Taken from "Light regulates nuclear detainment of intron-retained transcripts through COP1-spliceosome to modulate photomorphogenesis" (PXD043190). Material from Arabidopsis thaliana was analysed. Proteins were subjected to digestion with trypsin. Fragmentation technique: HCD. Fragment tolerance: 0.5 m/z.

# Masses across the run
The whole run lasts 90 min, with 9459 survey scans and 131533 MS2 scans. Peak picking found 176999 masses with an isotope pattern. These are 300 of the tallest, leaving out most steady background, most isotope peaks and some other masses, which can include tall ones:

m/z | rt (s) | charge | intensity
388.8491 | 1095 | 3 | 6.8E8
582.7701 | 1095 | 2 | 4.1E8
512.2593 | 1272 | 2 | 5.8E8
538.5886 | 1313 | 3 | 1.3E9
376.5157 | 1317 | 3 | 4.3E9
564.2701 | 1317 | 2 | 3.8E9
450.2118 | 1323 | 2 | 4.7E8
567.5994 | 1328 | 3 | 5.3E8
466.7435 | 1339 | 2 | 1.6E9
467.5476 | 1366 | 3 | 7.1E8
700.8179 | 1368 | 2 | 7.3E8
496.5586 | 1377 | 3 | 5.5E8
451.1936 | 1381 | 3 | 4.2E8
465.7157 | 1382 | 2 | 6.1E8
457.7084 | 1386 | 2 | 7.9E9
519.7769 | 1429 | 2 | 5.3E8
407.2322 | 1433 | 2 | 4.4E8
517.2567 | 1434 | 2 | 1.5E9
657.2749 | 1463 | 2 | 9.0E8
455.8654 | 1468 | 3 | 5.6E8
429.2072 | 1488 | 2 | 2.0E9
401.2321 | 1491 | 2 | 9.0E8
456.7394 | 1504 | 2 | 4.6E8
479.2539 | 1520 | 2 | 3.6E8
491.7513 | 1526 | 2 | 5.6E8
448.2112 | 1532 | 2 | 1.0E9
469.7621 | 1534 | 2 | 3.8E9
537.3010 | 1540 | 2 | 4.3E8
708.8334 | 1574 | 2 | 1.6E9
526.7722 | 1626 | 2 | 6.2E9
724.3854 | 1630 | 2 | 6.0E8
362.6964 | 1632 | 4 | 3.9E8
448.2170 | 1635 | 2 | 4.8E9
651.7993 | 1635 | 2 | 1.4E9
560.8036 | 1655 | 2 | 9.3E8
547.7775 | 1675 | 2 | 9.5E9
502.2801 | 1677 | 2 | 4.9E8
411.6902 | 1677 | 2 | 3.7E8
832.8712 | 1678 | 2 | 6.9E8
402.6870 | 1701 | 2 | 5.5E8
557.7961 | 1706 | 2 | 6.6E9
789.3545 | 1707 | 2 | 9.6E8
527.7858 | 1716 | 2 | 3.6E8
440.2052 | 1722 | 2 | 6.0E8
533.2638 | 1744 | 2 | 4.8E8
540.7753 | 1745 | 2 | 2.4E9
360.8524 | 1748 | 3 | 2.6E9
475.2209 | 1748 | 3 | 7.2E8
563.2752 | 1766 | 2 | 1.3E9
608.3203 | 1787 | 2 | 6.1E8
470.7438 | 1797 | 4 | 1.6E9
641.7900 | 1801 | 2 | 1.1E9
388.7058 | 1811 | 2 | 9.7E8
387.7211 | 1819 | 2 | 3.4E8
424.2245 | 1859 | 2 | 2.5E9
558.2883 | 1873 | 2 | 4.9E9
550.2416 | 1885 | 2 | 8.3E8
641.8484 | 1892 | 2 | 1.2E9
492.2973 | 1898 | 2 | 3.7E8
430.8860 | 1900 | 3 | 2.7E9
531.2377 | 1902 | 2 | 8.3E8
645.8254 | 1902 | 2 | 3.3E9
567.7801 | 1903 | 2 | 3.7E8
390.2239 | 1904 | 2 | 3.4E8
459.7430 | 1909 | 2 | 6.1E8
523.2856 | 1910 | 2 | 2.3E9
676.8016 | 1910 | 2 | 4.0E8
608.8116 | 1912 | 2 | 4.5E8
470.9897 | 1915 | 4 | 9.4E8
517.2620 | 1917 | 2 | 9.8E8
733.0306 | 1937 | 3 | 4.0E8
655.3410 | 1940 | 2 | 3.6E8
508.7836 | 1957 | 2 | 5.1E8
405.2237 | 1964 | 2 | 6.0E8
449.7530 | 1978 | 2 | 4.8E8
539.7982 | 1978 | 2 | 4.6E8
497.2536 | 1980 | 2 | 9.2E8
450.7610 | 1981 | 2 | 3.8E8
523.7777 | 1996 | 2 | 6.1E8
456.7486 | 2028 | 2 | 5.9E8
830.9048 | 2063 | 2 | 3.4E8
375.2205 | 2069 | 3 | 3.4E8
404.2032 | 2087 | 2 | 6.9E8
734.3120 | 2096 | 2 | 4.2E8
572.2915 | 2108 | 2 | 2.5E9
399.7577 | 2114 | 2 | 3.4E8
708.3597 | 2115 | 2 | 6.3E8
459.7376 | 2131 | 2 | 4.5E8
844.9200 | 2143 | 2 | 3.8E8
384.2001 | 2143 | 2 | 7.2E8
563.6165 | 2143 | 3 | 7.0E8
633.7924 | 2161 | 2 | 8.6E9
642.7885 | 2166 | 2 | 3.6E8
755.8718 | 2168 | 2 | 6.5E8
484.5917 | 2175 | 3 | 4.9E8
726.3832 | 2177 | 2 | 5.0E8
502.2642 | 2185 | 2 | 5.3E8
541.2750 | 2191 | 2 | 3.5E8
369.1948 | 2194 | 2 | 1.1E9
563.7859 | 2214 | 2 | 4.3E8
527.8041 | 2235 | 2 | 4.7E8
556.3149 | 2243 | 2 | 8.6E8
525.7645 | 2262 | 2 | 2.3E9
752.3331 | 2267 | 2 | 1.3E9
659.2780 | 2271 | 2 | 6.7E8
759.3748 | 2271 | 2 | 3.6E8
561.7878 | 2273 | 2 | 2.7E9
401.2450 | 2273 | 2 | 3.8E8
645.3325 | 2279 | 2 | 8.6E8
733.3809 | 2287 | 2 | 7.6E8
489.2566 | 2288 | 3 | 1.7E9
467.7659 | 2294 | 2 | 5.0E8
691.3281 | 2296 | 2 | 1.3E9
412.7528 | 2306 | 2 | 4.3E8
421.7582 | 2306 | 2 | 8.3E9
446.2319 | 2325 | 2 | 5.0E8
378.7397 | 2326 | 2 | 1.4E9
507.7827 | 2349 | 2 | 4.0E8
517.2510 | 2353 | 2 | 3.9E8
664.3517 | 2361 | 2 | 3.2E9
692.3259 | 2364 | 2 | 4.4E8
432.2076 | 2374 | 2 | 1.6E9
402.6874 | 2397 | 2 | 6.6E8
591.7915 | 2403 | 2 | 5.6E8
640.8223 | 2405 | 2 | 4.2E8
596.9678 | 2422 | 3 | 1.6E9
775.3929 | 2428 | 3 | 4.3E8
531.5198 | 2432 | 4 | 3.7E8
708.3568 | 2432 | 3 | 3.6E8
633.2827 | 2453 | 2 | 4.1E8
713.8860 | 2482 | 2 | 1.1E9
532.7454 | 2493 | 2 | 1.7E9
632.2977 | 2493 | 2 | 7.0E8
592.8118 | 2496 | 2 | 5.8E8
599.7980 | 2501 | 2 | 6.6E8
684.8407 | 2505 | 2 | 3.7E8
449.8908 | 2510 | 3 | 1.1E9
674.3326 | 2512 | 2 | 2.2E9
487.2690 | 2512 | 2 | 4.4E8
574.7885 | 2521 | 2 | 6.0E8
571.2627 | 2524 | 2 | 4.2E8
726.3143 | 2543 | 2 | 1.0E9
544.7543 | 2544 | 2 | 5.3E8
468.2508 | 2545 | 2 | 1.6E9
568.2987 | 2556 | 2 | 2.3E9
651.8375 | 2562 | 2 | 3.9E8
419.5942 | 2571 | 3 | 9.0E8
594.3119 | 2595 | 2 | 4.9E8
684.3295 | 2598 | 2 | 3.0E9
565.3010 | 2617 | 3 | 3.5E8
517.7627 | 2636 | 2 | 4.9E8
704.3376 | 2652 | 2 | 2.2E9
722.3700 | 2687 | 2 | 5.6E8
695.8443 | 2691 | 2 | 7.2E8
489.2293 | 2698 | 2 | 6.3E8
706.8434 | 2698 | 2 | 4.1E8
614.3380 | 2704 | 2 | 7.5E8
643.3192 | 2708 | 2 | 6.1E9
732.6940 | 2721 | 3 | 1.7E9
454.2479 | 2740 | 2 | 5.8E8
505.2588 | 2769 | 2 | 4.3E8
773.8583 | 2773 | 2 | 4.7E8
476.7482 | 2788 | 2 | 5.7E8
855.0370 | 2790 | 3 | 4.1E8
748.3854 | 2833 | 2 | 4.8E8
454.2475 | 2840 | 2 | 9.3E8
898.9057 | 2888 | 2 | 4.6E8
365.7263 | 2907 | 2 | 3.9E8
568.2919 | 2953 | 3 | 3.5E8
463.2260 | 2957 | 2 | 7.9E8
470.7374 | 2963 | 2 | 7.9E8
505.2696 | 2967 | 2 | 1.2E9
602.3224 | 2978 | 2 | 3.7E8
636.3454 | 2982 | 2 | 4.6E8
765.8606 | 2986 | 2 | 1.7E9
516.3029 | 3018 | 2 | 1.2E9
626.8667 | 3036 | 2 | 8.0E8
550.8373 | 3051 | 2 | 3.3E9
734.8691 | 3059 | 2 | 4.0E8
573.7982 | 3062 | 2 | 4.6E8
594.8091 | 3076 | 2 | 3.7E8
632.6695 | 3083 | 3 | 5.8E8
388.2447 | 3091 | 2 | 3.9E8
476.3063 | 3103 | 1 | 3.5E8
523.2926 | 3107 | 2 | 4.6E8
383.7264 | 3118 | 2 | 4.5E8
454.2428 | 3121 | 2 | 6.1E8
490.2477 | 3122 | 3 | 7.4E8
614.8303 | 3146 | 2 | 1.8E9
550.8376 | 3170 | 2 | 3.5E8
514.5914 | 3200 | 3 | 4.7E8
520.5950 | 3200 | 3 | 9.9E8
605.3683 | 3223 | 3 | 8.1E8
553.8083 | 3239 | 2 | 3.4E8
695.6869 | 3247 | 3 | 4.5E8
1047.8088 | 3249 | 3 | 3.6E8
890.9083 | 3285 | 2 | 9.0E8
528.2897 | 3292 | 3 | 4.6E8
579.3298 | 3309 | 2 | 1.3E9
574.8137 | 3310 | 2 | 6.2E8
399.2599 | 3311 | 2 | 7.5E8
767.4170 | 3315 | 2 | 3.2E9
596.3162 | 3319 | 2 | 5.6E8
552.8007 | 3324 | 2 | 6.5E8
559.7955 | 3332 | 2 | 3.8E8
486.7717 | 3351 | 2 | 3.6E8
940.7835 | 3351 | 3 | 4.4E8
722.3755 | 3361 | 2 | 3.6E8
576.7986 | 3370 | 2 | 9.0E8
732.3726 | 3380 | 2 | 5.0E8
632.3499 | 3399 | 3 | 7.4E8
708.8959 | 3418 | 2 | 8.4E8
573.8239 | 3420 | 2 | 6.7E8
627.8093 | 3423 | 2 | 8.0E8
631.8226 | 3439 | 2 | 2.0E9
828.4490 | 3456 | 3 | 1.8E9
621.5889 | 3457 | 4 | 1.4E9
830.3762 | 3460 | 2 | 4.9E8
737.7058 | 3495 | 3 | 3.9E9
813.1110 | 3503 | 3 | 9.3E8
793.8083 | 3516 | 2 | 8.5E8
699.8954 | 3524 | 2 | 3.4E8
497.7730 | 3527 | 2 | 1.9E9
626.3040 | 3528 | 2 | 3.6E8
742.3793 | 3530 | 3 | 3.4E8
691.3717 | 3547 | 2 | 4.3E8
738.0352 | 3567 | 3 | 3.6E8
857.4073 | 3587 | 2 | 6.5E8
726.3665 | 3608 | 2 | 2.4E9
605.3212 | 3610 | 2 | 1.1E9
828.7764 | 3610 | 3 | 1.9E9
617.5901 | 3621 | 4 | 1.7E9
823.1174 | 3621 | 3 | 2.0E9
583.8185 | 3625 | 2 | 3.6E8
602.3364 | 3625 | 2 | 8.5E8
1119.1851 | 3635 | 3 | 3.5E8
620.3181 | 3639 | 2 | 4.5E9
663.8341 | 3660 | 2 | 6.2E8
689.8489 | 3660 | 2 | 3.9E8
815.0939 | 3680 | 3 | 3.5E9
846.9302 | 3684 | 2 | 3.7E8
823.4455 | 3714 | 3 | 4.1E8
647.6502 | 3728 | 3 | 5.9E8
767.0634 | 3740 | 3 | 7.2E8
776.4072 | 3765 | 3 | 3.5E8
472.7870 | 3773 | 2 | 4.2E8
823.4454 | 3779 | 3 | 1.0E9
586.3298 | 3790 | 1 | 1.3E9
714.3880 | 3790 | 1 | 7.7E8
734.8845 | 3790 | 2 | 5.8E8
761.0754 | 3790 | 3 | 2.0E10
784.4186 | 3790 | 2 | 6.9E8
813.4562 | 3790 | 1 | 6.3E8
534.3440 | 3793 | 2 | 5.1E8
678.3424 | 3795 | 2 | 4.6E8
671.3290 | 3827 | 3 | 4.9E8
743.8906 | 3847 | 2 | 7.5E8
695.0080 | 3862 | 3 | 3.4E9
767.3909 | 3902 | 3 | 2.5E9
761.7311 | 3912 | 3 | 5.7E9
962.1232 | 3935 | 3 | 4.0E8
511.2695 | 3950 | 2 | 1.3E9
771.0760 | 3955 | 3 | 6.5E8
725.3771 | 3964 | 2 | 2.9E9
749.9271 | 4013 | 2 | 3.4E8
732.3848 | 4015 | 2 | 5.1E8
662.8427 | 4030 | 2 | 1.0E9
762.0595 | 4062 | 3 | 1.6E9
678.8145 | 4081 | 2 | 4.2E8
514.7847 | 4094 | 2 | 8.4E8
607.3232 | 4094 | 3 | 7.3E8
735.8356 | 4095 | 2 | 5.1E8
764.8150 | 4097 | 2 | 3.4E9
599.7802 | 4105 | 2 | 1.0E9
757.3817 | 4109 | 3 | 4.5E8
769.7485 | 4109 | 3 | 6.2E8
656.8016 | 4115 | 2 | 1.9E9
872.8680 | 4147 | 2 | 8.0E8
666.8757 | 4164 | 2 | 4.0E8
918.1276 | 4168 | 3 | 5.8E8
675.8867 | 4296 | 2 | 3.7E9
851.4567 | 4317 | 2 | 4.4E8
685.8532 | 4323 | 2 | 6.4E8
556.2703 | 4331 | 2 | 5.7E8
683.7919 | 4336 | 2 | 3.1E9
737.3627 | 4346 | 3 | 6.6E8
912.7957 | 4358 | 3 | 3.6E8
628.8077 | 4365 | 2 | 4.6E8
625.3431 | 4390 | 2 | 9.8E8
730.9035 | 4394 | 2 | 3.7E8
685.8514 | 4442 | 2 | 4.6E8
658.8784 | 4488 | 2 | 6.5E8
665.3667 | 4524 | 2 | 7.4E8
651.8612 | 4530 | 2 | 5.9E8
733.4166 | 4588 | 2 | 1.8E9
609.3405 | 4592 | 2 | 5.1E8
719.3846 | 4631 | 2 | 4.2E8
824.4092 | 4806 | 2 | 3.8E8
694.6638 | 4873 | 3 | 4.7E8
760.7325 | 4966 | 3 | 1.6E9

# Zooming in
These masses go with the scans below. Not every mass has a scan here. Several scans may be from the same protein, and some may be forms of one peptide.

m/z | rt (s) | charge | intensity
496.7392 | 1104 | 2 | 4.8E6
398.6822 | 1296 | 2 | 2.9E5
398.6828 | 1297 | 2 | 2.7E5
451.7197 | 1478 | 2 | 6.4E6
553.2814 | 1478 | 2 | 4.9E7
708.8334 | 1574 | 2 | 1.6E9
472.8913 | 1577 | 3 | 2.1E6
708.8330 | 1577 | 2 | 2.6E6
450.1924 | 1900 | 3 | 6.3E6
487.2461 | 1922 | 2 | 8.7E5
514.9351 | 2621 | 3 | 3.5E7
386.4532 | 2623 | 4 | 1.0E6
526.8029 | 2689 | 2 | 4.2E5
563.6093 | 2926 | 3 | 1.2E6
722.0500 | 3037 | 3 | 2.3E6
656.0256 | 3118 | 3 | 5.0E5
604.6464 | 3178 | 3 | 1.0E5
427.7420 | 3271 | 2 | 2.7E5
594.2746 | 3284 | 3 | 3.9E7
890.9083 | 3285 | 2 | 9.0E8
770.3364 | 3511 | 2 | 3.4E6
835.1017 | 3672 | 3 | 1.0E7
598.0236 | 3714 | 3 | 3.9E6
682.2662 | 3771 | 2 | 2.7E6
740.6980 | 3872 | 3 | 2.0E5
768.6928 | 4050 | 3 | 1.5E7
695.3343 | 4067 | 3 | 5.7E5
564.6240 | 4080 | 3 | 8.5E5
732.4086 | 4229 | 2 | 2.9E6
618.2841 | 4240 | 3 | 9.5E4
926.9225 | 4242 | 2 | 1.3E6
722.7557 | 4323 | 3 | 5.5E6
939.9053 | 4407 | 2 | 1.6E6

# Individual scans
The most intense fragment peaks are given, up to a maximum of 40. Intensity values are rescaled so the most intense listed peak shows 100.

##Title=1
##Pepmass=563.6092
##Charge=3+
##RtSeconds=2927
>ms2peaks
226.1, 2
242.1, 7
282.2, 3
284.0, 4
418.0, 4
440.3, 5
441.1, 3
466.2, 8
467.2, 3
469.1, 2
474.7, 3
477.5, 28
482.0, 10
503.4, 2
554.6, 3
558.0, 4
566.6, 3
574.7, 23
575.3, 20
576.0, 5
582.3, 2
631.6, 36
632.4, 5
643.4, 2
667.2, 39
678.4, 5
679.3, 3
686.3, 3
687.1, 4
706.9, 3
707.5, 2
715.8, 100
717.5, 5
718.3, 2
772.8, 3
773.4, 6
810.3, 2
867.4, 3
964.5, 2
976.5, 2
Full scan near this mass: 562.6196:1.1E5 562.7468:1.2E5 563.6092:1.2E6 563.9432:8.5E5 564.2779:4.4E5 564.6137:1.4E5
Shortlist:
#1 GSDPALWQRPDSFGR (confidence 99%)
Peak assignments: 715.8: y12++, 667.2: y11++, 631.6: y10++, 477.5: y12+++, 574.7: y9++, 482.0: y8++, 466.2: y4+, 242.1: b3-H2O+, 678.4: y6+, 418.0: y7++, 772.8: y13++, 467.2: y4+ isotope, 679.3: y6+ isotope

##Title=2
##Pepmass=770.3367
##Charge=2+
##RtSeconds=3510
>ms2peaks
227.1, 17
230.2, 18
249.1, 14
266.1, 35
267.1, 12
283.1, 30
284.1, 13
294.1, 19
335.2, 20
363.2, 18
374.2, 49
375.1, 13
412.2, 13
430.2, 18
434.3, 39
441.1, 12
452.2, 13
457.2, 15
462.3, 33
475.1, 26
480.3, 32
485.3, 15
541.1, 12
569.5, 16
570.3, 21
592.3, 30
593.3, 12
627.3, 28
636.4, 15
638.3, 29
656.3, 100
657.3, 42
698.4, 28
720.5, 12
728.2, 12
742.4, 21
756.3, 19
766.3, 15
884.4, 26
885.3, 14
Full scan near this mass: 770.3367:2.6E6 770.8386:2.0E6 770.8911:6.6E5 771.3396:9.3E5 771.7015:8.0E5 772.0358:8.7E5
Shortlist:
#1 EGPPVFEQPEM[Oxidation]TY (confidence 99%)
Peak assignments: 656.3: y5+, 657.3: y5+ isotope, 266.1: b3-H2O+, 462.3: b5-H2O+, 480.3: b5+, 283.1: y2+, 638.3: y5-H2O+, 627.3: b6+, 884.4: b8+, 756.3: b7+, 363.2: b4-H2O+, 430.2: y3+, 766.3: y6-H2O+, 885.3: b8+ isotope, 284.1: b3+, 412.2: y3-H2O+, 452.2: a5+

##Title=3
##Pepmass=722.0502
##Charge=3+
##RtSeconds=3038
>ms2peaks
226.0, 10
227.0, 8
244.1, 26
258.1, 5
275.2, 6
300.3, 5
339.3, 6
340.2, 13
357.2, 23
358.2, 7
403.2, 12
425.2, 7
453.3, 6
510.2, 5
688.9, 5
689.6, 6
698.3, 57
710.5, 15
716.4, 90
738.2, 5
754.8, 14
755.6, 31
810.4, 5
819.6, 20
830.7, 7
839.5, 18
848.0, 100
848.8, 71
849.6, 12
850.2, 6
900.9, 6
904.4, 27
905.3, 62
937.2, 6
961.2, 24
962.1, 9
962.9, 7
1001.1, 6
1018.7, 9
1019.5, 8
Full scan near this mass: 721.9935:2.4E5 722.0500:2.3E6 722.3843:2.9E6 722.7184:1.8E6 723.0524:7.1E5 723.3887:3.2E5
Shortlist:
#1 QDLLGENPAIRPINTEGAQK (confidence 90%)
Peak assignments: 848.0: y16++, 716.4: prec-H2O+++, 698.3: y13++, 904.4: y17++, 244.1: b2+, 961.2: y18++, 357.2: b3+, 819.6: y15++, 754.8: y14++, 340.2: b3-NH3+, 403.2: y4+, 226.0: b2-H2O+, 1018.7: y19++, 358.2: b3+ isotope, 275.2: y2+, 453.3: b4-NH3+, 688.9: y13-H2O++, 258.1: y2-NH3+, 510.2: b5-NH3+, 810.4: y15-H2O++

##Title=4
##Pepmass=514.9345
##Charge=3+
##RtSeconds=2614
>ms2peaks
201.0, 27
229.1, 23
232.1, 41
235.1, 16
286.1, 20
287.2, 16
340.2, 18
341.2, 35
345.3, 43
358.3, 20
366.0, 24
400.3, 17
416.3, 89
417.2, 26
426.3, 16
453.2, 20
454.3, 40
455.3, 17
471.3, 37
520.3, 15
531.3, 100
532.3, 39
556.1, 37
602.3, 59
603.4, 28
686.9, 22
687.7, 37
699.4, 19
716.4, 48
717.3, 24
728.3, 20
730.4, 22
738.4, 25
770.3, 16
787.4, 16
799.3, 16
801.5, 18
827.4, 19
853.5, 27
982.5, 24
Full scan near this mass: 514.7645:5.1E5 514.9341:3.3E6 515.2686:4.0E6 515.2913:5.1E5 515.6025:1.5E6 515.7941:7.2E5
Shortlist:
#1 LSQAALGDANADAIGR (confidence 99%)
Peak assignments: 531.3: y5+, 416.3: y4+, 602.3: y6+, 716.4: y7+, 345.3: y3+, 232.1: y2+, 454.3: b5-NH3+, 532.3: y5+ isotope, 471.3: b10++ or b5+, 603.4: y6+ isotope, 417.2: y4+ isotope, 738.4: b8-H2O+, 717.3: y7+ isotope, 453.2: b5-H2O+, 827.4: b9+, 699.4: y7-NH3+, 400.3: b4+, 455.3: b5-NH3+ isotope, 787.4: y8+

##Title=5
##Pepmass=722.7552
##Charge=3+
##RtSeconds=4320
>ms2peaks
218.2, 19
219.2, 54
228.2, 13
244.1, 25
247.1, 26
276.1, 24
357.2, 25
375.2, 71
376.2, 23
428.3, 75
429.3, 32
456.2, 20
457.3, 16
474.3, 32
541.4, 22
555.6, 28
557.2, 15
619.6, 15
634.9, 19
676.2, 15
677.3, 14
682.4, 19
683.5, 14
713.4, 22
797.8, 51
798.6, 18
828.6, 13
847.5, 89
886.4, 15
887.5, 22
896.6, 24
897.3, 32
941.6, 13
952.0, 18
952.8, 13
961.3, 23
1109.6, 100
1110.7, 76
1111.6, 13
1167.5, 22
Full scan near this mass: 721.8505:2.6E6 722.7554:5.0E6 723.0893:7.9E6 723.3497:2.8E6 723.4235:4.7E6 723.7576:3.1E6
Shortlist:
#1 VFQVVGDALKPALDTALPIAK (confidence 99%)
Peak assignments: 1109.6: y11+, 847.5: y17++, 1110.7: y11+ isotope, 428.3: y4+, 375.2: b3+, 219.2: a2+, 797.8: y16++, 474.3: b4+, 555.6: y11++, 247.1: b2+, 357.2: b3-H2O+ or y7++, 896.6: y18++, 376.2: b3+ isotope, 541.4: y5+, 887.5: y18-H2O++, 713.4: y7+, 218.2: y2+, 619.6: y12++, 676.2: y13++, 828.6: y8+, 941.6: y9+

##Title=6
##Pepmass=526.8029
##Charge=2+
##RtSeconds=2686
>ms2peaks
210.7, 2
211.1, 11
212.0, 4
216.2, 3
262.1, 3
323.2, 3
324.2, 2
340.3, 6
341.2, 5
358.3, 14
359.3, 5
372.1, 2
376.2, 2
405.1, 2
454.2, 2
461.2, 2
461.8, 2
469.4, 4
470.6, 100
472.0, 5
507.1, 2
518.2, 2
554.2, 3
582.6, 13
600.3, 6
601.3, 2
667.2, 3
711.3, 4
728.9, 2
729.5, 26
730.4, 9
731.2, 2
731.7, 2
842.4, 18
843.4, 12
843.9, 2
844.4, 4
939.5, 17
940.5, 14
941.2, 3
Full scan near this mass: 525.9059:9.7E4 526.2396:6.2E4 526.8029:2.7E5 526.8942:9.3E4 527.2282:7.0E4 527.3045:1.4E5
Shortlist:
#1 IPLEELPNK (confidence 99%)
Peak assignments: 470.6: y8++, 729.5: y6+, 842.4: y7+, 939.5: y8+, 358.3: y3+, 582.6: b5+, 843.4: y7+ isotope, 211.1: b2+, 730.4: y6+ isotope, 340.3: y3-H2O+, 600.3: y5+, 711.3: y6-H2O+, 601.3: y5+ isotope, 454.2: y4-NH3+

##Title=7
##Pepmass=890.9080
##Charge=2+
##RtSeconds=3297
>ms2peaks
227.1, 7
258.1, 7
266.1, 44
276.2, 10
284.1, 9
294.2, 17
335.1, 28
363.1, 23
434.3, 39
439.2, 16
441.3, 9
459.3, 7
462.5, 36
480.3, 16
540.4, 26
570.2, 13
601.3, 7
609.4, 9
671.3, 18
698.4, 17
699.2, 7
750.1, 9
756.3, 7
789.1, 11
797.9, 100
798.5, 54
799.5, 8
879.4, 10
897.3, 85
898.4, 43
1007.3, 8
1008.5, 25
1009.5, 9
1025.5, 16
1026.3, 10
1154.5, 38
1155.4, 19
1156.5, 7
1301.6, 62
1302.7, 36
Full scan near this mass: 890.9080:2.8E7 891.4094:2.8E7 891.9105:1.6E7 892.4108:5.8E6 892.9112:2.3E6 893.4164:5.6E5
Relative to scan 2, the neutral mass is about 241.14 Da heavier. Shared peaks include that scan's b3+, b5+ and b7+. Moved by the same mass: that scan's y3+ to 671.3 (y5+ here), y5+ to 897.3 (y7+ here).
Shortlist:
#1 EGPPVFEQPEMTYEK (confidence 99%)
Peak assignments: 797.9: y13++, 897.3: y7+, 1301.6: y10+, 266.1: b3-H2O+, 898.4: y7+ isotope, 1154.5: y9+, 1302.7: y10+ isotope, 540.4: y4+, 1008.5: y8-NH3+, 363.1: b4-H2O+, 1155.4: y9+ isotope, 671.3: y5+, 1025.5: y8+, 439.2: y3+, 480.3: b5+, 789.1: y13-H2O++, 276.2: y2+, 879.4: y7-H2O+, 1026.3: y8+ isotope, 284.1: b3+, 609.4: b6-H2O+, 1009.5: y8-NH3+ isotope, 756.3: b7+, 258.1: y2-H2O+

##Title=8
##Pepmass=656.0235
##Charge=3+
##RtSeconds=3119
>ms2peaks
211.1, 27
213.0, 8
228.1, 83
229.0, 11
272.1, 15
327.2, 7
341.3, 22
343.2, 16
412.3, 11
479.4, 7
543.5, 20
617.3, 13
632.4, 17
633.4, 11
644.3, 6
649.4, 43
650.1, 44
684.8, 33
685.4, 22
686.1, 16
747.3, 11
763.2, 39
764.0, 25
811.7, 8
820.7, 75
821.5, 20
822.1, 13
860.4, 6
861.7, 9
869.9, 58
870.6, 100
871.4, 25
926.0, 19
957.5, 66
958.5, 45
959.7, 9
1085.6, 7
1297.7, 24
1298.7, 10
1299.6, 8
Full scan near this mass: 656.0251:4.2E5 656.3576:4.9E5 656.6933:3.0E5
Shortlist:
#1 VQVDGVAPDKPLDSAVLSR (confidence 99%)
Peak assignments: 228.1: b2+, 820.7: y16++, 957.5: y9+, 869.9: y17++, 958.5: y9+ isotope, 649.4: y12++, 763.2: y15++, 684.8: y13++, 211.1: b2-NH3+, 1297.7: y12+, 543.5: y10++, 632.4: y6+, 747.3: y7+, 1298.7: y12+ isotope, 811.7: y16-H2O++, 327.2: b3+, 1085.6: y10+, 479.4: y9++, 860.4: y8+

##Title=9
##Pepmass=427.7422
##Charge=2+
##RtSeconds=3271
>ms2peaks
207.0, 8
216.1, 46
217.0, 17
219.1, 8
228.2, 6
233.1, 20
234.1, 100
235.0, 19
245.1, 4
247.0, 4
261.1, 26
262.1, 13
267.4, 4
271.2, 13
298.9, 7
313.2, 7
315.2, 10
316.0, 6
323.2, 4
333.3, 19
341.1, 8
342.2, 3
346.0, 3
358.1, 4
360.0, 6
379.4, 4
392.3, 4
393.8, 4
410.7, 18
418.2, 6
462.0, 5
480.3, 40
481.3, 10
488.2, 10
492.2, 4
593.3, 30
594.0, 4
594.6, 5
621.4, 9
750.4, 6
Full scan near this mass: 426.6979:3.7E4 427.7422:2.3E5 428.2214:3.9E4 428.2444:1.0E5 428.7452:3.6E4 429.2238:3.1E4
Shortlist:
#1 NFLFVSK (confidence 85%)
#2 NFIFVSK (confidence 10%)
The sequence fits with Ile and with Leu.
Peak assignments (best match): 234.1: y2+ or a2+, 216.1: y2-H2O+, 480.3: y4+, 593.3: y5+, 333.3: y3+, 262.1: b2+, 315.2: y3-H2O+, 481.3: y4+ isotope, 621.4: b5+, 358.1: b3-NH3+, 245.1: b2-NH3+

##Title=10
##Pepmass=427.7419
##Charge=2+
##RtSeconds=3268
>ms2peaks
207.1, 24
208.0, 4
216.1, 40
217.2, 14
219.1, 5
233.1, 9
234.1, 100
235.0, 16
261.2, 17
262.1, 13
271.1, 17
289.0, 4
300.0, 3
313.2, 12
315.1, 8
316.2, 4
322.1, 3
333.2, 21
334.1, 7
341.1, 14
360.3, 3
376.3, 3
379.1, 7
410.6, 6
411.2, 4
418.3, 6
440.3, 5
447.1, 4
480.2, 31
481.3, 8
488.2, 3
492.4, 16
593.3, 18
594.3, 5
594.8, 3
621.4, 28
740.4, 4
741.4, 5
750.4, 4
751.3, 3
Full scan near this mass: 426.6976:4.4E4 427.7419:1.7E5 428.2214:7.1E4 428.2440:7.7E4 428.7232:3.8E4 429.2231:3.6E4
Same precursor as scan 9 and at about the same time. Recurring here: that scan's b2+, b5+, y3+, y4+ and y5+.
Shortlist:
#1 NFLFVSK (confidence 85%)
#2 NFIFVSK (confidence 10%)
The sequence fits with Ile and with Leu.
Peak assignments (best match): 234.1: y2+ or a2+, 216.1: y2-H2O+, 480.2: y4+, 621.4: b5+, 333.2: y3+, 593.3: y5+, 262.1: b2+, 315.1: y3-H2O+, 481.3: y4+ isotope, 594.3: y5+ isotope, 740.4: y6+

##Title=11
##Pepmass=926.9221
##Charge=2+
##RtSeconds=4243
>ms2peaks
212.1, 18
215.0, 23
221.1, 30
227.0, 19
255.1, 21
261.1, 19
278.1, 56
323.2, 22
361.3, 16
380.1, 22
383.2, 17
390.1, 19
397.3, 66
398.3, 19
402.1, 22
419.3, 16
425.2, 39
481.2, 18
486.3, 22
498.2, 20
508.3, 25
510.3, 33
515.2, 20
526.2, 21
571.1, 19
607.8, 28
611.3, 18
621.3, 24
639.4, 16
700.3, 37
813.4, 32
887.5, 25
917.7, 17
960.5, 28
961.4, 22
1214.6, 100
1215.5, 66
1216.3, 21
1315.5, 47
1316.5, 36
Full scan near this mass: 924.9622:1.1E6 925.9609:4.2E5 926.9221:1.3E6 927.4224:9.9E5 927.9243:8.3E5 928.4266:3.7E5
Shortlist:
#1 GYGFITPDDGGEELFVH (confidence 99%)
Peak assignments: 1214.6: y11+, 397.3: a4+, 1215.5: y11+ isotope, 278.1: b3+, 1315.5: y12+, 425.2: b4+, 1316.5: y12+ isotope, 510.3: a5+, 813.4: y7-NH3+, 221.1: b2+, 607.8: y11++, 887.5: y8+, 621.3: b6-H2O+, 402.1: y3+, 255.1: y2+, 515.2: y4+, 611.3: a6+, 917.7: prec-H2O++, 639.4: b6+

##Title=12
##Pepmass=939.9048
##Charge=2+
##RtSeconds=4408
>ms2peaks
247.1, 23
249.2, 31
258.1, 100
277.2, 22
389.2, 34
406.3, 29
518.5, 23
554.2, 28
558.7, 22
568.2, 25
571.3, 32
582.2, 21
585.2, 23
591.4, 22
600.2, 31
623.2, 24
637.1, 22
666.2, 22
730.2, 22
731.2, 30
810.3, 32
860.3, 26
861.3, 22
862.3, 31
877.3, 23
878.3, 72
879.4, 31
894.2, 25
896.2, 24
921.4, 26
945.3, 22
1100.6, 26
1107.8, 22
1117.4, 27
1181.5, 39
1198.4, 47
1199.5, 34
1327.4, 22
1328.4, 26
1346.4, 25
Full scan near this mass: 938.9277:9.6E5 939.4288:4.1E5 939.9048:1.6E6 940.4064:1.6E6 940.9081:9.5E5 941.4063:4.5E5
Shortlist:
#1 QYNLDNMM[Oxidation]DGFYIAPA (confidence 80%)
#2 QYNLDNM[Oxidation]MDGFYIAPA (confidence 10%)
The site of the modification is ambiguous.
Peak assignments (best match): 258.1: y3+, 1198.4: b10+, 1181.5: b10-NH3+, 389.2: b3-NH3+, 1199.5: b10+ isotope, 862.3: b7-NH3+, 731.2: b6-NH3+, 406.3: b3+, 1328.4: b11-NH3+, 1327.4: b11-H2O+, 730.2: b6-H2O+

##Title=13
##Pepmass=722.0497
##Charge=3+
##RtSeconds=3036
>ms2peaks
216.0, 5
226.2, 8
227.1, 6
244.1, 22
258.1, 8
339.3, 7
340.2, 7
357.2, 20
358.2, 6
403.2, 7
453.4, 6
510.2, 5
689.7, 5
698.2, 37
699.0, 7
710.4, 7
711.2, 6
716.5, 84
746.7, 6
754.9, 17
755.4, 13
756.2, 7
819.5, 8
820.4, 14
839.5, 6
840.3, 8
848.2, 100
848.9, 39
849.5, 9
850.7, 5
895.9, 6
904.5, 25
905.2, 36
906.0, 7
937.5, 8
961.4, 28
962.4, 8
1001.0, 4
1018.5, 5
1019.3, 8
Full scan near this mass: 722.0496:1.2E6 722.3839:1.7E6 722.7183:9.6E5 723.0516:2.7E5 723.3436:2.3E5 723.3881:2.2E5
Same precursor as scan 3 and at about the same time. The peaks in common include that scan's y4+, y13++, y14++, y15++, y16++, y17++, y18++ and y19++.
Shortlist:
#1 QDLLGENPAIRPINTEGAQK (confidence 90%)
Peak assignments: 848.2: y16++, 716.5: prec-H2O+++, 698.2: y13++, 961.4: y18++, 904.5: y17++, 244.1: b2+, 357.2: b3+, 754.9: y14++, 849.5: b8-H2O+, 226.2: b2-H2O+, 819.5: y15++, 258.1: y2-NH3+, 403.2: y4+, 453.4: b4-NH3+, 358.2: b3+ isotope, 216.0: a2+, 510.2: b5-NH3+, 1018.5: y19++

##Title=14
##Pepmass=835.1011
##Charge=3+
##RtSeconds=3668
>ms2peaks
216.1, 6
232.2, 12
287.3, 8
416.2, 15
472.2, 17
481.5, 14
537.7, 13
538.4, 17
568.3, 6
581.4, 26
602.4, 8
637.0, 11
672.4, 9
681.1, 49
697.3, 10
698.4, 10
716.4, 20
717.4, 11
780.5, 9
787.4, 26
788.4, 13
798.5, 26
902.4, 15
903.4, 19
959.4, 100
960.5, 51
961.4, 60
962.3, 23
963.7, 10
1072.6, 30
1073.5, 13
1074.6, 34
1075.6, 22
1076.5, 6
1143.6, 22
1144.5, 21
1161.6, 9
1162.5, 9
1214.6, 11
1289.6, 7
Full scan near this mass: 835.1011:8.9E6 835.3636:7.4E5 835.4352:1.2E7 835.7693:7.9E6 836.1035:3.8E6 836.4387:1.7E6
Against scan 4, the neutral mass is about 960.50 Da heavier. Shared peaks include scan 4's y2+, y4+, y6+ and y8+.
Shortlist:
#1 RVQLAETYLSQAALGDANADAIGR (confidence 99%)
Peak assignments: 959.4: y10+, 961.4: b8+, 960.5: y10+ isotope, 681.1: b12++, 1074.6: b9+, 1072.6: y11+, 787.4: y8+, 798.5: b7+, 581.4: b10++, 962.3: b8+ isotope, 1143.6: y12+ or b10-H2O+, 1075.6: b9+ isotope, 716.4: y7+ or b13++, 416.2: y4+, 902.4: y9+, 481.5: b8++, 1073.5: y11+ isotope, 788.4: y8+ isotope, 537.7: b9++, 232.2: y2+, 1214.6: y13+, 697.3: b6+, 780.5: b7-H2O+, 1161.6: b10+, 602.4: y6+, 1289.6: b11+, 568.3: b5+

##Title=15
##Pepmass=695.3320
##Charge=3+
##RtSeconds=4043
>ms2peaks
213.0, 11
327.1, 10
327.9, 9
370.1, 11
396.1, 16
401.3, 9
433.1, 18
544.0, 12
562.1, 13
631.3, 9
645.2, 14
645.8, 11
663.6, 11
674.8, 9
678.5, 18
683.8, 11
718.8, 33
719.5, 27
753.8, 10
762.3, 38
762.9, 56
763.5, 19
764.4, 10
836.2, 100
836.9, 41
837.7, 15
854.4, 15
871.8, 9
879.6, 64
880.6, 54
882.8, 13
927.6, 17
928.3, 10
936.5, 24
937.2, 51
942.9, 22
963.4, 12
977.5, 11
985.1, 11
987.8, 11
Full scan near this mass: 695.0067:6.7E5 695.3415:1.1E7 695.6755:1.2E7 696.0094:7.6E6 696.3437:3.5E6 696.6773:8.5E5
Shortlist:
#1 DPNSFSFFRPIVDENGSR (confidence 99%)
Peak assignments: 836.2: y14++, 879.6: y15++, 762.3: y13++ or b13++, 718.8: y12++, 936.5: y16++, 433.1: y4+, 927.6: y16-H2O++, 396.1: b4-H2O+, 645.2: y11++, 562.1: y5+, 544.0: b5-NH3+ or y5-H2O+, 213.0: b2+, 985.1: y17++, 327.1: b3+

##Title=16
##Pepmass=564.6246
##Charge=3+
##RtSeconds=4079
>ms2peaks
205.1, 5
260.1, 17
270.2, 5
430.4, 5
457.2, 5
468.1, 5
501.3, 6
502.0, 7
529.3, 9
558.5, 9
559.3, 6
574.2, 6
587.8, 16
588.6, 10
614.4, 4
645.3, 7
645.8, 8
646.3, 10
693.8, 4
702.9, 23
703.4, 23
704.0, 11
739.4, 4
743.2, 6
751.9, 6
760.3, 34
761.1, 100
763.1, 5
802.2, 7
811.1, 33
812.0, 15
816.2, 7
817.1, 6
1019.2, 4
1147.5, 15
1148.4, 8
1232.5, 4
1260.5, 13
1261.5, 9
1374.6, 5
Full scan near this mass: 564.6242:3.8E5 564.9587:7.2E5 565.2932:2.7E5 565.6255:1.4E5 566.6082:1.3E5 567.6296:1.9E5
Shortlist:
#1 ATDDDFQRELAGILK (confidence 99%)
Peak assignments: 760.3: y13++, 811.1: y14++, 702.9: y12++, 260.1: y2+ or a3+, 645.8: y11++, 501.3: y5+, 430.4: y4+, 270.2: b3-H2O+, 693.8: y12-H2O++, 614.4: y6+

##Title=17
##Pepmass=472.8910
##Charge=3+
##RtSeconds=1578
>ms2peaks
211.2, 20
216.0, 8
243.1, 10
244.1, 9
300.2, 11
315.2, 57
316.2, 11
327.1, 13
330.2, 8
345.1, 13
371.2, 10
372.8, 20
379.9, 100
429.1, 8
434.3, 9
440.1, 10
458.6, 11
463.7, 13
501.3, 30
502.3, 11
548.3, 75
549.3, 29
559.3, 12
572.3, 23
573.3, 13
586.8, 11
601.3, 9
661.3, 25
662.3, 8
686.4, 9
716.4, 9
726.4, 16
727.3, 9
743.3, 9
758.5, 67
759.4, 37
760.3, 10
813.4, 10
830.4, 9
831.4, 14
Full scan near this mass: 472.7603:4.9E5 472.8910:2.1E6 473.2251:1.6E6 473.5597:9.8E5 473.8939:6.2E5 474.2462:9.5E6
Shortlist:
#1 SAGELESGNAGEPAK (confidence 99%)
Peak assignments: 315.2: y3+, 501.3: y5+, 572.3: y6+, 726.4: y8-NH3+, 345.1: b4+, 559.3: a6+, 502.3: y5+ isotope, 813.4: y9-NH3+, 830.4: y9+, 686.4: y7+, 601.3: y12++, 727.3: y8-NH3+ isotope, 743.3: y8+, 216.0: b3+

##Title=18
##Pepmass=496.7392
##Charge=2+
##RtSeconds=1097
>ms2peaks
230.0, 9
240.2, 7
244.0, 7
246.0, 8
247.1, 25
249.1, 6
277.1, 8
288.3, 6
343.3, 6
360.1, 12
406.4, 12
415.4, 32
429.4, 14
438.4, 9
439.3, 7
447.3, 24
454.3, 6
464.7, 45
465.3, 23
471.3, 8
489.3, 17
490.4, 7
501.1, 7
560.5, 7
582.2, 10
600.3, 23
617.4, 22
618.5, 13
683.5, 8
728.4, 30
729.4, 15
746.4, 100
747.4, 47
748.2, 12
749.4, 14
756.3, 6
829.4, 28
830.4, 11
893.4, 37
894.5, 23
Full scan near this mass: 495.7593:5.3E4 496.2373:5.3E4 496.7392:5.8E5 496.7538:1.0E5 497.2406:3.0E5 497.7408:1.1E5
Shortlist:
#1 VM[Oxidation]EQENVK (confidence 99%)
Peak assignments: 746.4: y6+, 893.4: y7+, 728.4: y6-H2O+, 829.4: b7-NH3+, 247.1: b2+, 447.3: y7++, 894.5: y7+ isotope, 600.3: y5-NH3+, 617.4: y5+, 489.3: y4+, 729.4: y6-H2O+ isotope, 360.1: y3+, 830.4: b7-NH3+ isotope, 438.4: y7-H2O++, 471.3: y4-H2O+, 246.0: y2+, 490.4: y4+ isotope, 343.3: y3-NH3+

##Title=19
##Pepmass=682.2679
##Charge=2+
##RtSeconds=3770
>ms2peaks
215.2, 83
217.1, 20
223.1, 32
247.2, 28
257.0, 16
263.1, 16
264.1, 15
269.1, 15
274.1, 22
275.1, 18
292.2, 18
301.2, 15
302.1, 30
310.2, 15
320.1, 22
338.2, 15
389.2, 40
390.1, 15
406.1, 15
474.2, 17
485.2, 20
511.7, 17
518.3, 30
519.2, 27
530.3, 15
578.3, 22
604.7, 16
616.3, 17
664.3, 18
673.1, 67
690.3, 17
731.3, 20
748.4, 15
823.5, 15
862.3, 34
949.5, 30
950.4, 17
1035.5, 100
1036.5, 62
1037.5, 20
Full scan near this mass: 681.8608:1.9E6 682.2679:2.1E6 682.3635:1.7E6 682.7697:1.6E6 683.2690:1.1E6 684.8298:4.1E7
Shortlist:
#1 QYNLDNMM[Oxidation]DGF (confidence 98%)
Peak assignments: 673.1: prec-H2O++, 389.2: b3-NH3+, 862.3: b7-NH3+, 223.1: y2+, 274.1: b2-H2O+, 320.1: y3-H2O+, 485.2: y4+, 731.3: b6-NH3+, 292.2: b2+, 616.3: y5+ or b5-H2O+, 748.4: b6+, 406.1: b3+, 338.2: y3+

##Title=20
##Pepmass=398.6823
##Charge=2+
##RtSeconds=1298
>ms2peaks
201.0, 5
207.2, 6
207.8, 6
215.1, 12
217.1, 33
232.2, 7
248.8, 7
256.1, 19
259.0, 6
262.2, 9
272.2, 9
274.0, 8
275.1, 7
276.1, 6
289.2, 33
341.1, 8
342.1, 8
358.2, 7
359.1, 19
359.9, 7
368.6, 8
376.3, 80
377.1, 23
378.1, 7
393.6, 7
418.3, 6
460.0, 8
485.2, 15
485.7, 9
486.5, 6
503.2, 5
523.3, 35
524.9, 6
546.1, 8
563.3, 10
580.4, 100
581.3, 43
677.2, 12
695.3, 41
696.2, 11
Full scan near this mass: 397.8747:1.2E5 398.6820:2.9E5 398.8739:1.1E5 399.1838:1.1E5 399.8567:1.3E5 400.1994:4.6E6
Shortlist:
#1 TDGFSGGR (confidence 99%)
Peak assignments: 580.4: y6+, 376.3: y4+, 581.3: y6+ isotope, 695.3: y7+, 523.3: y5+, 289.2: y3+, 217.1: b2+, 377.1: y4+ isotope, 256.1: b3-H2O+, 215.1: y2-NH3+, 696.2: y7+ isotope, 563.3: y6-NH3+, 262.2: y5++, 272.2: y3-NH3+, 274.0: b3+, 358.2: y4-H2O+, 232.2: y2+

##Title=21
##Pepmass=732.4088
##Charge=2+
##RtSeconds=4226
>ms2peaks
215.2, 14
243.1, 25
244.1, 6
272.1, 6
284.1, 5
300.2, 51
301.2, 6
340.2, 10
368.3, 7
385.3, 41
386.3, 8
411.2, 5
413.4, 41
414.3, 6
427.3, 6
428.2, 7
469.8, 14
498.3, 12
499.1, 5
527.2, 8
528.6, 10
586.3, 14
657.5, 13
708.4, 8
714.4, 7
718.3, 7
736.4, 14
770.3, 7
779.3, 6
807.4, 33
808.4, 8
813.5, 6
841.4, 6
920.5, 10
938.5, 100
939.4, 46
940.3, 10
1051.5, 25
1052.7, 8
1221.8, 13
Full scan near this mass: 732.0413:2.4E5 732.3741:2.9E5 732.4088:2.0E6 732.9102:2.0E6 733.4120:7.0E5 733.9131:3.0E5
Shortlist:
#1 LEGIIPALETSHAL (confidence 99%)
Peak assignments: 938.5: y9+, 300.2: b3+, 939.4: y9+ isotope, 413.4: b4+, 807.4: b8+, 1051.5: y10+, 243.1: b2+, 215.2: a2+, 469.8: y9++, 1221.8: y12+, 657.5: y6+, 498.3: a5+, 920.5: y9-H2O+, 340.2: y3+, 528.6: y5+, 808.4: b8+ isotope, 1052.7: y10+ isotope, 770.3: y7+, 272.1: a3+, 427.3: y4+, 841.4: y8+, 414.3: b4+ isotope

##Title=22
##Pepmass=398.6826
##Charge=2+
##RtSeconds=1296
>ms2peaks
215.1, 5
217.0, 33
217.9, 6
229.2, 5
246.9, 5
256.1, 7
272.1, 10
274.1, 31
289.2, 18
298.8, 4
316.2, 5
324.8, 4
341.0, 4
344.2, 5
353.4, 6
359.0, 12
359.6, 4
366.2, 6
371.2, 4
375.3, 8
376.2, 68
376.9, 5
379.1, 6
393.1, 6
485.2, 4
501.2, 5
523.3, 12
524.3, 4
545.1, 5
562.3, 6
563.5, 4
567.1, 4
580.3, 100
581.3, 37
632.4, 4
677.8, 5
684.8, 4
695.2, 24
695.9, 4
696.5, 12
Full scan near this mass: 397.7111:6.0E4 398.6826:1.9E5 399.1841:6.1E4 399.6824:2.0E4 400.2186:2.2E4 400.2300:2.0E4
Same precursor as scan 20 and at about the same time. Recurring here: that scan's b2+, b3+, y3+, y4+, y5+, y6+ and y7+.
Shortlist:
#1 TDGFSGGR (confidence 99%)
Peak assignments: 580.3: y6+, 376.2: y4+, 581.3: y6+ isotope, 217.0: b2+, 274.1: b3+, 695.2: y7+, 289.2: y3+, 523.3: y5+, 272.1: y3-NH3+, 256.1: b3-H2O+, 393.1: a4+, 562.3: y6-H2O+, 524.3: y5+ isotope

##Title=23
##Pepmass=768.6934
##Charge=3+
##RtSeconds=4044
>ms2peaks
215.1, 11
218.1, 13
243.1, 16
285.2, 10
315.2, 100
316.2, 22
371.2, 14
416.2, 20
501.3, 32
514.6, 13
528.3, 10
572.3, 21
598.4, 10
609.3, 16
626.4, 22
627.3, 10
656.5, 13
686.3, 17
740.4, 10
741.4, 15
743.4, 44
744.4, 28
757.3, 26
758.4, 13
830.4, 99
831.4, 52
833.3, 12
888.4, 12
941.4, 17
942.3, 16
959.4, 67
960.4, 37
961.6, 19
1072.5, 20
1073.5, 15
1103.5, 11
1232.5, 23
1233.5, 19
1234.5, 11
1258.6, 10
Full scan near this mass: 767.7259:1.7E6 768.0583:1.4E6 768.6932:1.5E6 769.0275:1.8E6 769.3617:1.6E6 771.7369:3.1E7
Compared with scan 17, this peptide measures about 887.41 Da heavier. Shared peaks include scan 17's y3+, y5+, y6+, y7+, y8+ and y9+. Moved by the same mass: scan 17's b3+ to 1103.5 (b11+ here), b4+ to 1232.5 (b12+ here).
Shortlist:
#1 MGINPIMMSAGELESGNAGEPAK (confidence 99%)
Peak assignments: 315.2: y3+, 830.4: y9+, 959.4: y10+, 831.4: y9+ isotope, 743.4: y8+, 960.4: y10+ isotope, 501.3: y5+, 744.4: y8+ isotope, 757.3: b7+, 1232.5: b12+, 626.4: b6+, 572.3: y6+, 1072.5: y11+, 416.2: b4+, 1233.5: b12+ isotope, 941.4: y10-H2O+, 686.3: y7+, 609.3: b6-NH3+, 1073.5: y11+ isotope, 656.5: y14-H2O++, 758.4: b7+ isotope, 218.1: y2+, 888.4: b8+, 1103.5: b11+, 1258.6: y13+, 627.3: b6+ isotope, 740.4: b7-NH3+

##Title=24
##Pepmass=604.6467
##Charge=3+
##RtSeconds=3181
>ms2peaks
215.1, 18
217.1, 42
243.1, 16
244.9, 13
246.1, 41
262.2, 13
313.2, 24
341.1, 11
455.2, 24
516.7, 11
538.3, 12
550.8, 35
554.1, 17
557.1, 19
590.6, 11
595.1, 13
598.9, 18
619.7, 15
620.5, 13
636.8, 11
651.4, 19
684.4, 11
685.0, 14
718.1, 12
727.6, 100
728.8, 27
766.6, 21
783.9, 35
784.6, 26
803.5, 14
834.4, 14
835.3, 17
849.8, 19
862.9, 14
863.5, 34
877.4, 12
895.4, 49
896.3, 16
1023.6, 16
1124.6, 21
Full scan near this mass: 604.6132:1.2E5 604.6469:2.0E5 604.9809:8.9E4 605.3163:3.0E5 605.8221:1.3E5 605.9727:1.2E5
Shortlist:
#1 SGTLSEITKEDLYEVK (confidence 99%)
Peak assignments: 727.6: y12++, 895.4: y7+, 246.1: b3+ or y2+, 783.9: y13++ or b14++, 1124.6: y9+, 651.4: y5+, 598.9: prec-H2O+++, 896.3: y7+ isotope, 1023.6: y8+, 619.7: y10++, 862.9: y15++, 834.4: y14++, 877.4: y7-H2O+, 538.3: y4+, 341.1: b4-H2O+

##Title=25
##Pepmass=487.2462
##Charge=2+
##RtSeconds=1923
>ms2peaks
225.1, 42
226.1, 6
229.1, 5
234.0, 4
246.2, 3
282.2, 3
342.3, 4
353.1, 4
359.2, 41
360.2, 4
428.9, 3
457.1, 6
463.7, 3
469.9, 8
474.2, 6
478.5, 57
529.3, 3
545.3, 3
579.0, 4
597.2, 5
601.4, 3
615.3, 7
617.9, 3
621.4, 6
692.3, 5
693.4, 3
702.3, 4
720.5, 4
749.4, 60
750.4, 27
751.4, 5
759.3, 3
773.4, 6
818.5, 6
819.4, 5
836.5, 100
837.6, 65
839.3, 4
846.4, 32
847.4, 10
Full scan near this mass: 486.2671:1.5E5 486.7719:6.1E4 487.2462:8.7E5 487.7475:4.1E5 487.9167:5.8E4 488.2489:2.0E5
Shortlist:
#1 HSGAFDLAR (confidence 99%)
Peak assignments: 836.5: y8+, 837.6: y8+ isotope, 749.4: y7+, 478.5: prec-H2O++, 225.1: b2+, 359.2: y3+, 750.4: y7+ isotope, 615.3: b6+, 621.4: y5+, 818.5: y8-H2O+, 474.2: y4+, 692.3: y6+, 597.2: b6-H2O+, 360.2: y3+ isotope, 342.3: y3-NH3+, 246.2: y2+, 282.2: b3+, 693.4: y6+ isotope

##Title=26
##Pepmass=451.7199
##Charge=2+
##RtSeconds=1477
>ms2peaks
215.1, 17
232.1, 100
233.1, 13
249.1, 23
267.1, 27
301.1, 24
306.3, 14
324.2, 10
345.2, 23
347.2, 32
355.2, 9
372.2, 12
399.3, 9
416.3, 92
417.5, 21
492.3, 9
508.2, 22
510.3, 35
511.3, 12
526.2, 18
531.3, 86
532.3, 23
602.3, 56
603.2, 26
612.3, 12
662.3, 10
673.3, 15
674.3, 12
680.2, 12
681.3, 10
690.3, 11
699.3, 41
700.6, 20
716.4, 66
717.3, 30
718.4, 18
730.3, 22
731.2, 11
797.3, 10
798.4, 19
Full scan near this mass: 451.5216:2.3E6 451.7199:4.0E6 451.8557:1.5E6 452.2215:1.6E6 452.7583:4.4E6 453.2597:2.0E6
Against scan 4, the neutral mass is about 640.36 Da lighter. The peaks in common include scan 4's y2+, y3+, y4+, y5+, y6+ and y7+.
Shortlist:
#1 DANADAIGR (confidence 99%)
Peak assignments: 232.1: y2+, 416.3: y4+, 531.3: y5+, 716.4: y7+, 602.3: y6+, 699.3: y7-NH3+, 717.3: y7+ isotope, 603.2: y6+ isotope, 301.1: b3+, 532.3: y5+ isotope, 345.2: y3+, 417.5: y4+ isotope, 215.1: y2-NH3+, 372.2: b4+, 355.2: b4-NH3+

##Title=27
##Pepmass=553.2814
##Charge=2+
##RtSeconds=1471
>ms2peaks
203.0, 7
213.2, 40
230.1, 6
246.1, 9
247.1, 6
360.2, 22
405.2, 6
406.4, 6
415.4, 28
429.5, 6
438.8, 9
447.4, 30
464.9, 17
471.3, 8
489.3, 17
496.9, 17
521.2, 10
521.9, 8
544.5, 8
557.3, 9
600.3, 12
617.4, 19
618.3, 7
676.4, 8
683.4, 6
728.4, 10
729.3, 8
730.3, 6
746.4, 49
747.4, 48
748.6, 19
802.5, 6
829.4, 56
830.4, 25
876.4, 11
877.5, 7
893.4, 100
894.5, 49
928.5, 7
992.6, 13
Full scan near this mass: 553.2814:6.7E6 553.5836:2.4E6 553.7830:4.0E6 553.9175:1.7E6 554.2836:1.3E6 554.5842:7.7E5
Relative to scan 18, this peptide measures about 113.08 Da heavier. Shared peaks include scan 18's y2+, y6+, y7+ and y7++.
Shortlist:
#1 LVM[Oxidation]EQENVK (confidence 99%)
Peak assignments: 893.4: y7+, 894.5: y7+ isotope, 746.4: y6+, 213.2: b2+, 447.4: y7++, 360.2: y3+ or b3+, 617.4: y5+ or b5+, 489.3: y4+ or b4+, 496.9: y8++, 992.6: y8+, 600.3: b5-NH3+ or y5-NH3+, 876.4: y7-NH3+, 728.4: b6-H2O+ or y6-H2O+, 246.1: y2+, 544.5: prec-H2O++, 877.5: y7-NH3+ isotope

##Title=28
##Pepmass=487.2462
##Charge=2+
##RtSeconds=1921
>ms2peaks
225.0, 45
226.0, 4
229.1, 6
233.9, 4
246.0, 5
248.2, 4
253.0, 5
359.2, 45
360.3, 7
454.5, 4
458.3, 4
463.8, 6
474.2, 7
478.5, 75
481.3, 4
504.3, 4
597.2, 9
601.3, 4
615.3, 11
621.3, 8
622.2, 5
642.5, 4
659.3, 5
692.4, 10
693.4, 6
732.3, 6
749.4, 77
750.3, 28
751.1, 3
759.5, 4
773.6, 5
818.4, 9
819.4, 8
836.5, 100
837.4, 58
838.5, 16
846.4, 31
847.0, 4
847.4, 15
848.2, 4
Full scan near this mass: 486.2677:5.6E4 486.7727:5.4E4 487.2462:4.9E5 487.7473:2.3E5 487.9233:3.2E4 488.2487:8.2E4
Same precursor as scan 25 and at about the same time. Shared peaks include scan 25's b6+, y2+, y3+, y4+, y5+, y6+, y7+ and y8+.
Shortlist:
#1 HSGAFDLAR (confidence 99%)
Peak assignments: 836.5: y8+, 749.4: y7+, 478.5: prec-H2O++, 837.4: y8+ isotope, 359.2: y3+, 225.0: b2+, 750.3: y7+ isotope, 615.3: b6+, 692.4: y6+, 818.4: y8-H2O+, 597.2: b6-H2O+, 621.3: y5+, 474.2: y4+, 360.3: y3+ isotope, 732.3: y7-NH3+, 246.0: y2+

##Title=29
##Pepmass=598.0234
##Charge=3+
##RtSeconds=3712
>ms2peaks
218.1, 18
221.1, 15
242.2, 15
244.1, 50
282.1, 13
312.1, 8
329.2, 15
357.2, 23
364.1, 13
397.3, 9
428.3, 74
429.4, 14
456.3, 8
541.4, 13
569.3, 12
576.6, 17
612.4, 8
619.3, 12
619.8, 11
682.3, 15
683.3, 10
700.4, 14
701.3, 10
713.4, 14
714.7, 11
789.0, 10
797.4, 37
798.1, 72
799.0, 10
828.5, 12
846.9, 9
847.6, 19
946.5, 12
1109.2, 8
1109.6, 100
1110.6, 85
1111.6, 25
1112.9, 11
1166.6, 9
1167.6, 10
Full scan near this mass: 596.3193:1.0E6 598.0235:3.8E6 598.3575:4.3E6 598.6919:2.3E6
Compared with scan 5, this peptide measures about 374.20 Da lighter. Recurring here: scan 5's y2+, y4+, y5+, y7+, y8+, y11+, y12++ and y16++.
Shortlist:
#1 VVGDALKPALDTALPIAK (confidence 99%)
Peak assignments: 1109.6: y11+, 1110.6: y11+ isotope, 428.3: y4+, 797.4: y16++, 357.2: y7++, 218.1: y2+, 429.4: y4+ isotope, 713.4: y7+, 541.4: y5+, 828.5: y8+, 619.3: y12++, 846.9: y17++, 612.4: y6+

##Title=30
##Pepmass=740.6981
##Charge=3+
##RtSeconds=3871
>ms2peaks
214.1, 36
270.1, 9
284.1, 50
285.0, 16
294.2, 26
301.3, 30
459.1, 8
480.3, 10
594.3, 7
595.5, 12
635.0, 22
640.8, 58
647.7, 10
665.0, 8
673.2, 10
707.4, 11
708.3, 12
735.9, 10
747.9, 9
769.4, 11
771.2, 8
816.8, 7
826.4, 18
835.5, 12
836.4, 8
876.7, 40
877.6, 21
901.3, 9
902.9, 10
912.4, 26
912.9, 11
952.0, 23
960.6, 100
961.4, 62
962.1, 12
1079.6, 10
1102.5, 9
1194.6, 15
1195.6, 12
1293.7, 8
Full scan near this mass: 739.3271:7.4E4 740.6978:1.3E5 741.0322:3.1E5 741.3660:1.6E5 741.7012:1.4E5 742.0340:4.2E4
Shortlist:
#1 WNPATLDEVDDEKINSVFK (confidence 99%)
Peak assignments: 960.6: y17++, 640.8: y17+++, 284.1: b2-NH3+, 876.7: y15++, 301.3: b2+, 912.4: y16++, 294.2: y2+, 826.4: y14++, 1194.6: y10+, 1195.6: y10+ isotope, 835.5: y7+, 769.4: y13++, 707.4: y6+, 647.7: y11++, 1079.6: y9+, 480.3: y4+, 836.4: y7+ isotope, 1293.7: y11+, 594.3: y5+, 816.8: y14-H2O++

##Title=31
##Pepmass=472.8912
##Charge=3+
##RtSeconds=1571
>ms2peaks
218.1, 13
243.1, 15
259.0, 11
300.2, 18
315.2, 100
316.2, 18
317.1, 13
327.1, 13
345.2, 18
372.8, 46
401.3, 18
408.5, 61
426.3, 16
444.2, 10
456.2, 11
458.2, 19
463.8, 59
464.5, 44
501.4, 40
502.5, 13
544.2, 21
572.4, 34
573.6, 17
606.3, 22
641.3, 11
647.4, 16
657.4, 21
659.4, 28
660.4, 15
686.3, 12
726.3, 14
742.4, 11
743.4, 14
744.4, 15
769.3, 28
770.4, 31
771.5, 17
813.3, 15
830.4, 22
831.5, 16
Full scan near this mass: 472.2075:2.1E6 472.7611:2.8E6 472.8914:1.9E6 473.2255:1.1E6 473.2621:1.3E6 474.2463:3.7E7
The same precursor as scan 17 and at about the same time. The peaks in common include that scan's b4+, y3+, y5+, y6+, y7+, y8+ and y9+.
Shortlist:
#1 SAGELESGNAGEPAK (confidence 99%)
Peak assignments: 315.2: y3+, 501.4: y5+, 572.4: y6+, 830.4: y9+, 458.2: b5+, 345.2: b4+, 573.6: y6+ isotope, 426.3: y4-H2O+, 743.4: y8+, 502.5: y5+ isotope, 218.1: y2+, 327.1: b4-H2O+, 686.3: y7+, 444.2: y4+

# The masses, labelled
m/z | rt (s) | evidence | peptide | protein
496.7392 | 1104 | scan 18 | VM[Oxidation]EQENVK | RCA
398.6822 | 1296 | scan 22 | TDGFSGGR | CAS
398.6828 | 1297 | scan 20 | TDGFSGGR | CAS
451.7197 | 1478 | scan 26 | DANADAIGR | RCA
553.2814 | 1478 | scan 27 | LVM[Oxidation]EQENVK | RCA
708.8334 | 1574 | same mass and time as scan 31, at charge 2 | SAGELESGNAGEPAK | RCA
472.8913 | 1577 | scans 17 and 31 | SAGELESGNAGEPAK | RCA
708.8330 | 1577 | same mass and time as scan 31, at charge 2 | SAGELESGNAGEPAK | RCA
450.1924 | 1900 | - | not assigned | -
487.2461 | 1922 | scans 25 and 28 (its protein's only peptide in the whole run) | HSGAFDLAR | Tetratricopeptide repeat (TPR)-containing protein (Q8GUP0) (rests on one peptide)
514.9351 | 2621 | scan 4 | LSQAALGDANADAIGR | RCA
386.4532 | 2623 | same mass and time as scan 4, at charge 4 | LSQAALGDANADAIGR | RCA
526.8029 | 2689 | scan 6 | IPLEELPNK | CAS
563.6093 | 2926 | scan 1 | GSDPALWQRPDSFGR | TSB1
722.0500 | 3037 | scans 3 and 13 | QDLLGENPAIRPINTEGAQK | non-specific serine/threonine protein kinase (A0A7G2EPX0)
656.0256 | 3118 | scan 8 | VQVDGVAPDKPLDSAVLSR | CPK1
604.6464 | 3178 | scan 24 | SGTLSEITKEDLYEVK | CARB
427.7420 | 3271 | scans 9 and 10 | NFLFVSK | CPK1
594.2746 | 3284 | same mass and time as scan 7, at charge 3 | EGPPVFEQPEMTYEK | RCA
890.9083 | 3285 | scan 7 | EGPPVFEQPEMTYEK | RCA
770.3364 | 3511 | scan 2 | EGPPVFEQPEM[Oxidation]TY | RCA
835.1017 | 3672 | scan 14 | RVQLAETYLSQAALGDANADAIGR | RCA
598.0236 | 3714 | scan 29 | VVGDALKPALDTALPIAK | CAS
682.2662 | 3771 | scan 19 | QYNLDNMM[Oxidation]DGF | RCA
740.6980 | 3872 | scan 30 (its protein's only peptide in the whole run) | WNPATLDEVDDEKINSVFK | At1g06550 (rests on one peptide)
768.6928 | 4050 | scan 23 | MGINPIMMSAGELESGNAGEPAK | RCA
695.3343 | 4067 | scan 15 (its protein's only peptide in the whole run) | DPNSFSFFRPIVDENGSR | Uncharacterized protein (A0A654E8H0) (rests on one peptide)
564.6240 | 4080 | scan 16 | ATDDDFQRELAGILK | TSB1
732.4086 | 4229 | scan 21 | LEGIIPALETSHAL | TSB1 (or a close relative)
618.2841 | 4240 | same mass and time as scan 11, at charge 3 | GYGFITPDDGGEELFVH | CSP3
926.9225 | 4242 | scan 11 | GYGFITPDDGGEELFVH | CSP3
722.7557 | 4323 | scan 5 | VFQVVGDALKPALDTALPIAK | CAS
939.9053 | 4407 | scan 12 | QYNLDNMM[Oxidation]DGFYIAPA (site uncertain) | RCA

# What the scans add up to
- Scans 1, 16 and 21: 3 peptides of Tryptophan synthase beta chain 1, chloroplastic (TSB1, P14671). These scans cover residues 66-80, 108-122 and 420-433 of its 470 residues. 1 of the peptides could also come from a close relative.
- Scans 2, 4, 7, 12, 14, 17, 18, 19, 23, 26, 27 and 31: 11 peptides of Ribulose bisphosphate carboxylase/oxygenase activase, chloroplastic (RCA, P10896). These scans cover residues 121-136, 182-204, 378-392 and 400-432 of its 474 residues.
- Scans 5, 6, 20, 22 and 29: 4 peptides of Calcium sensing receptor, chloroplastic (CAS, Q9FN48). These scans cover residues 94-114, 265-273 and 334-341 of its 387 residues.
- Scans 8, 9 and 10: 2 peptides of Calcium-dependent protein kinase 1 (CPK1, Q06850). These scans cover residues 279-285 and 408-426 of its 610 residues.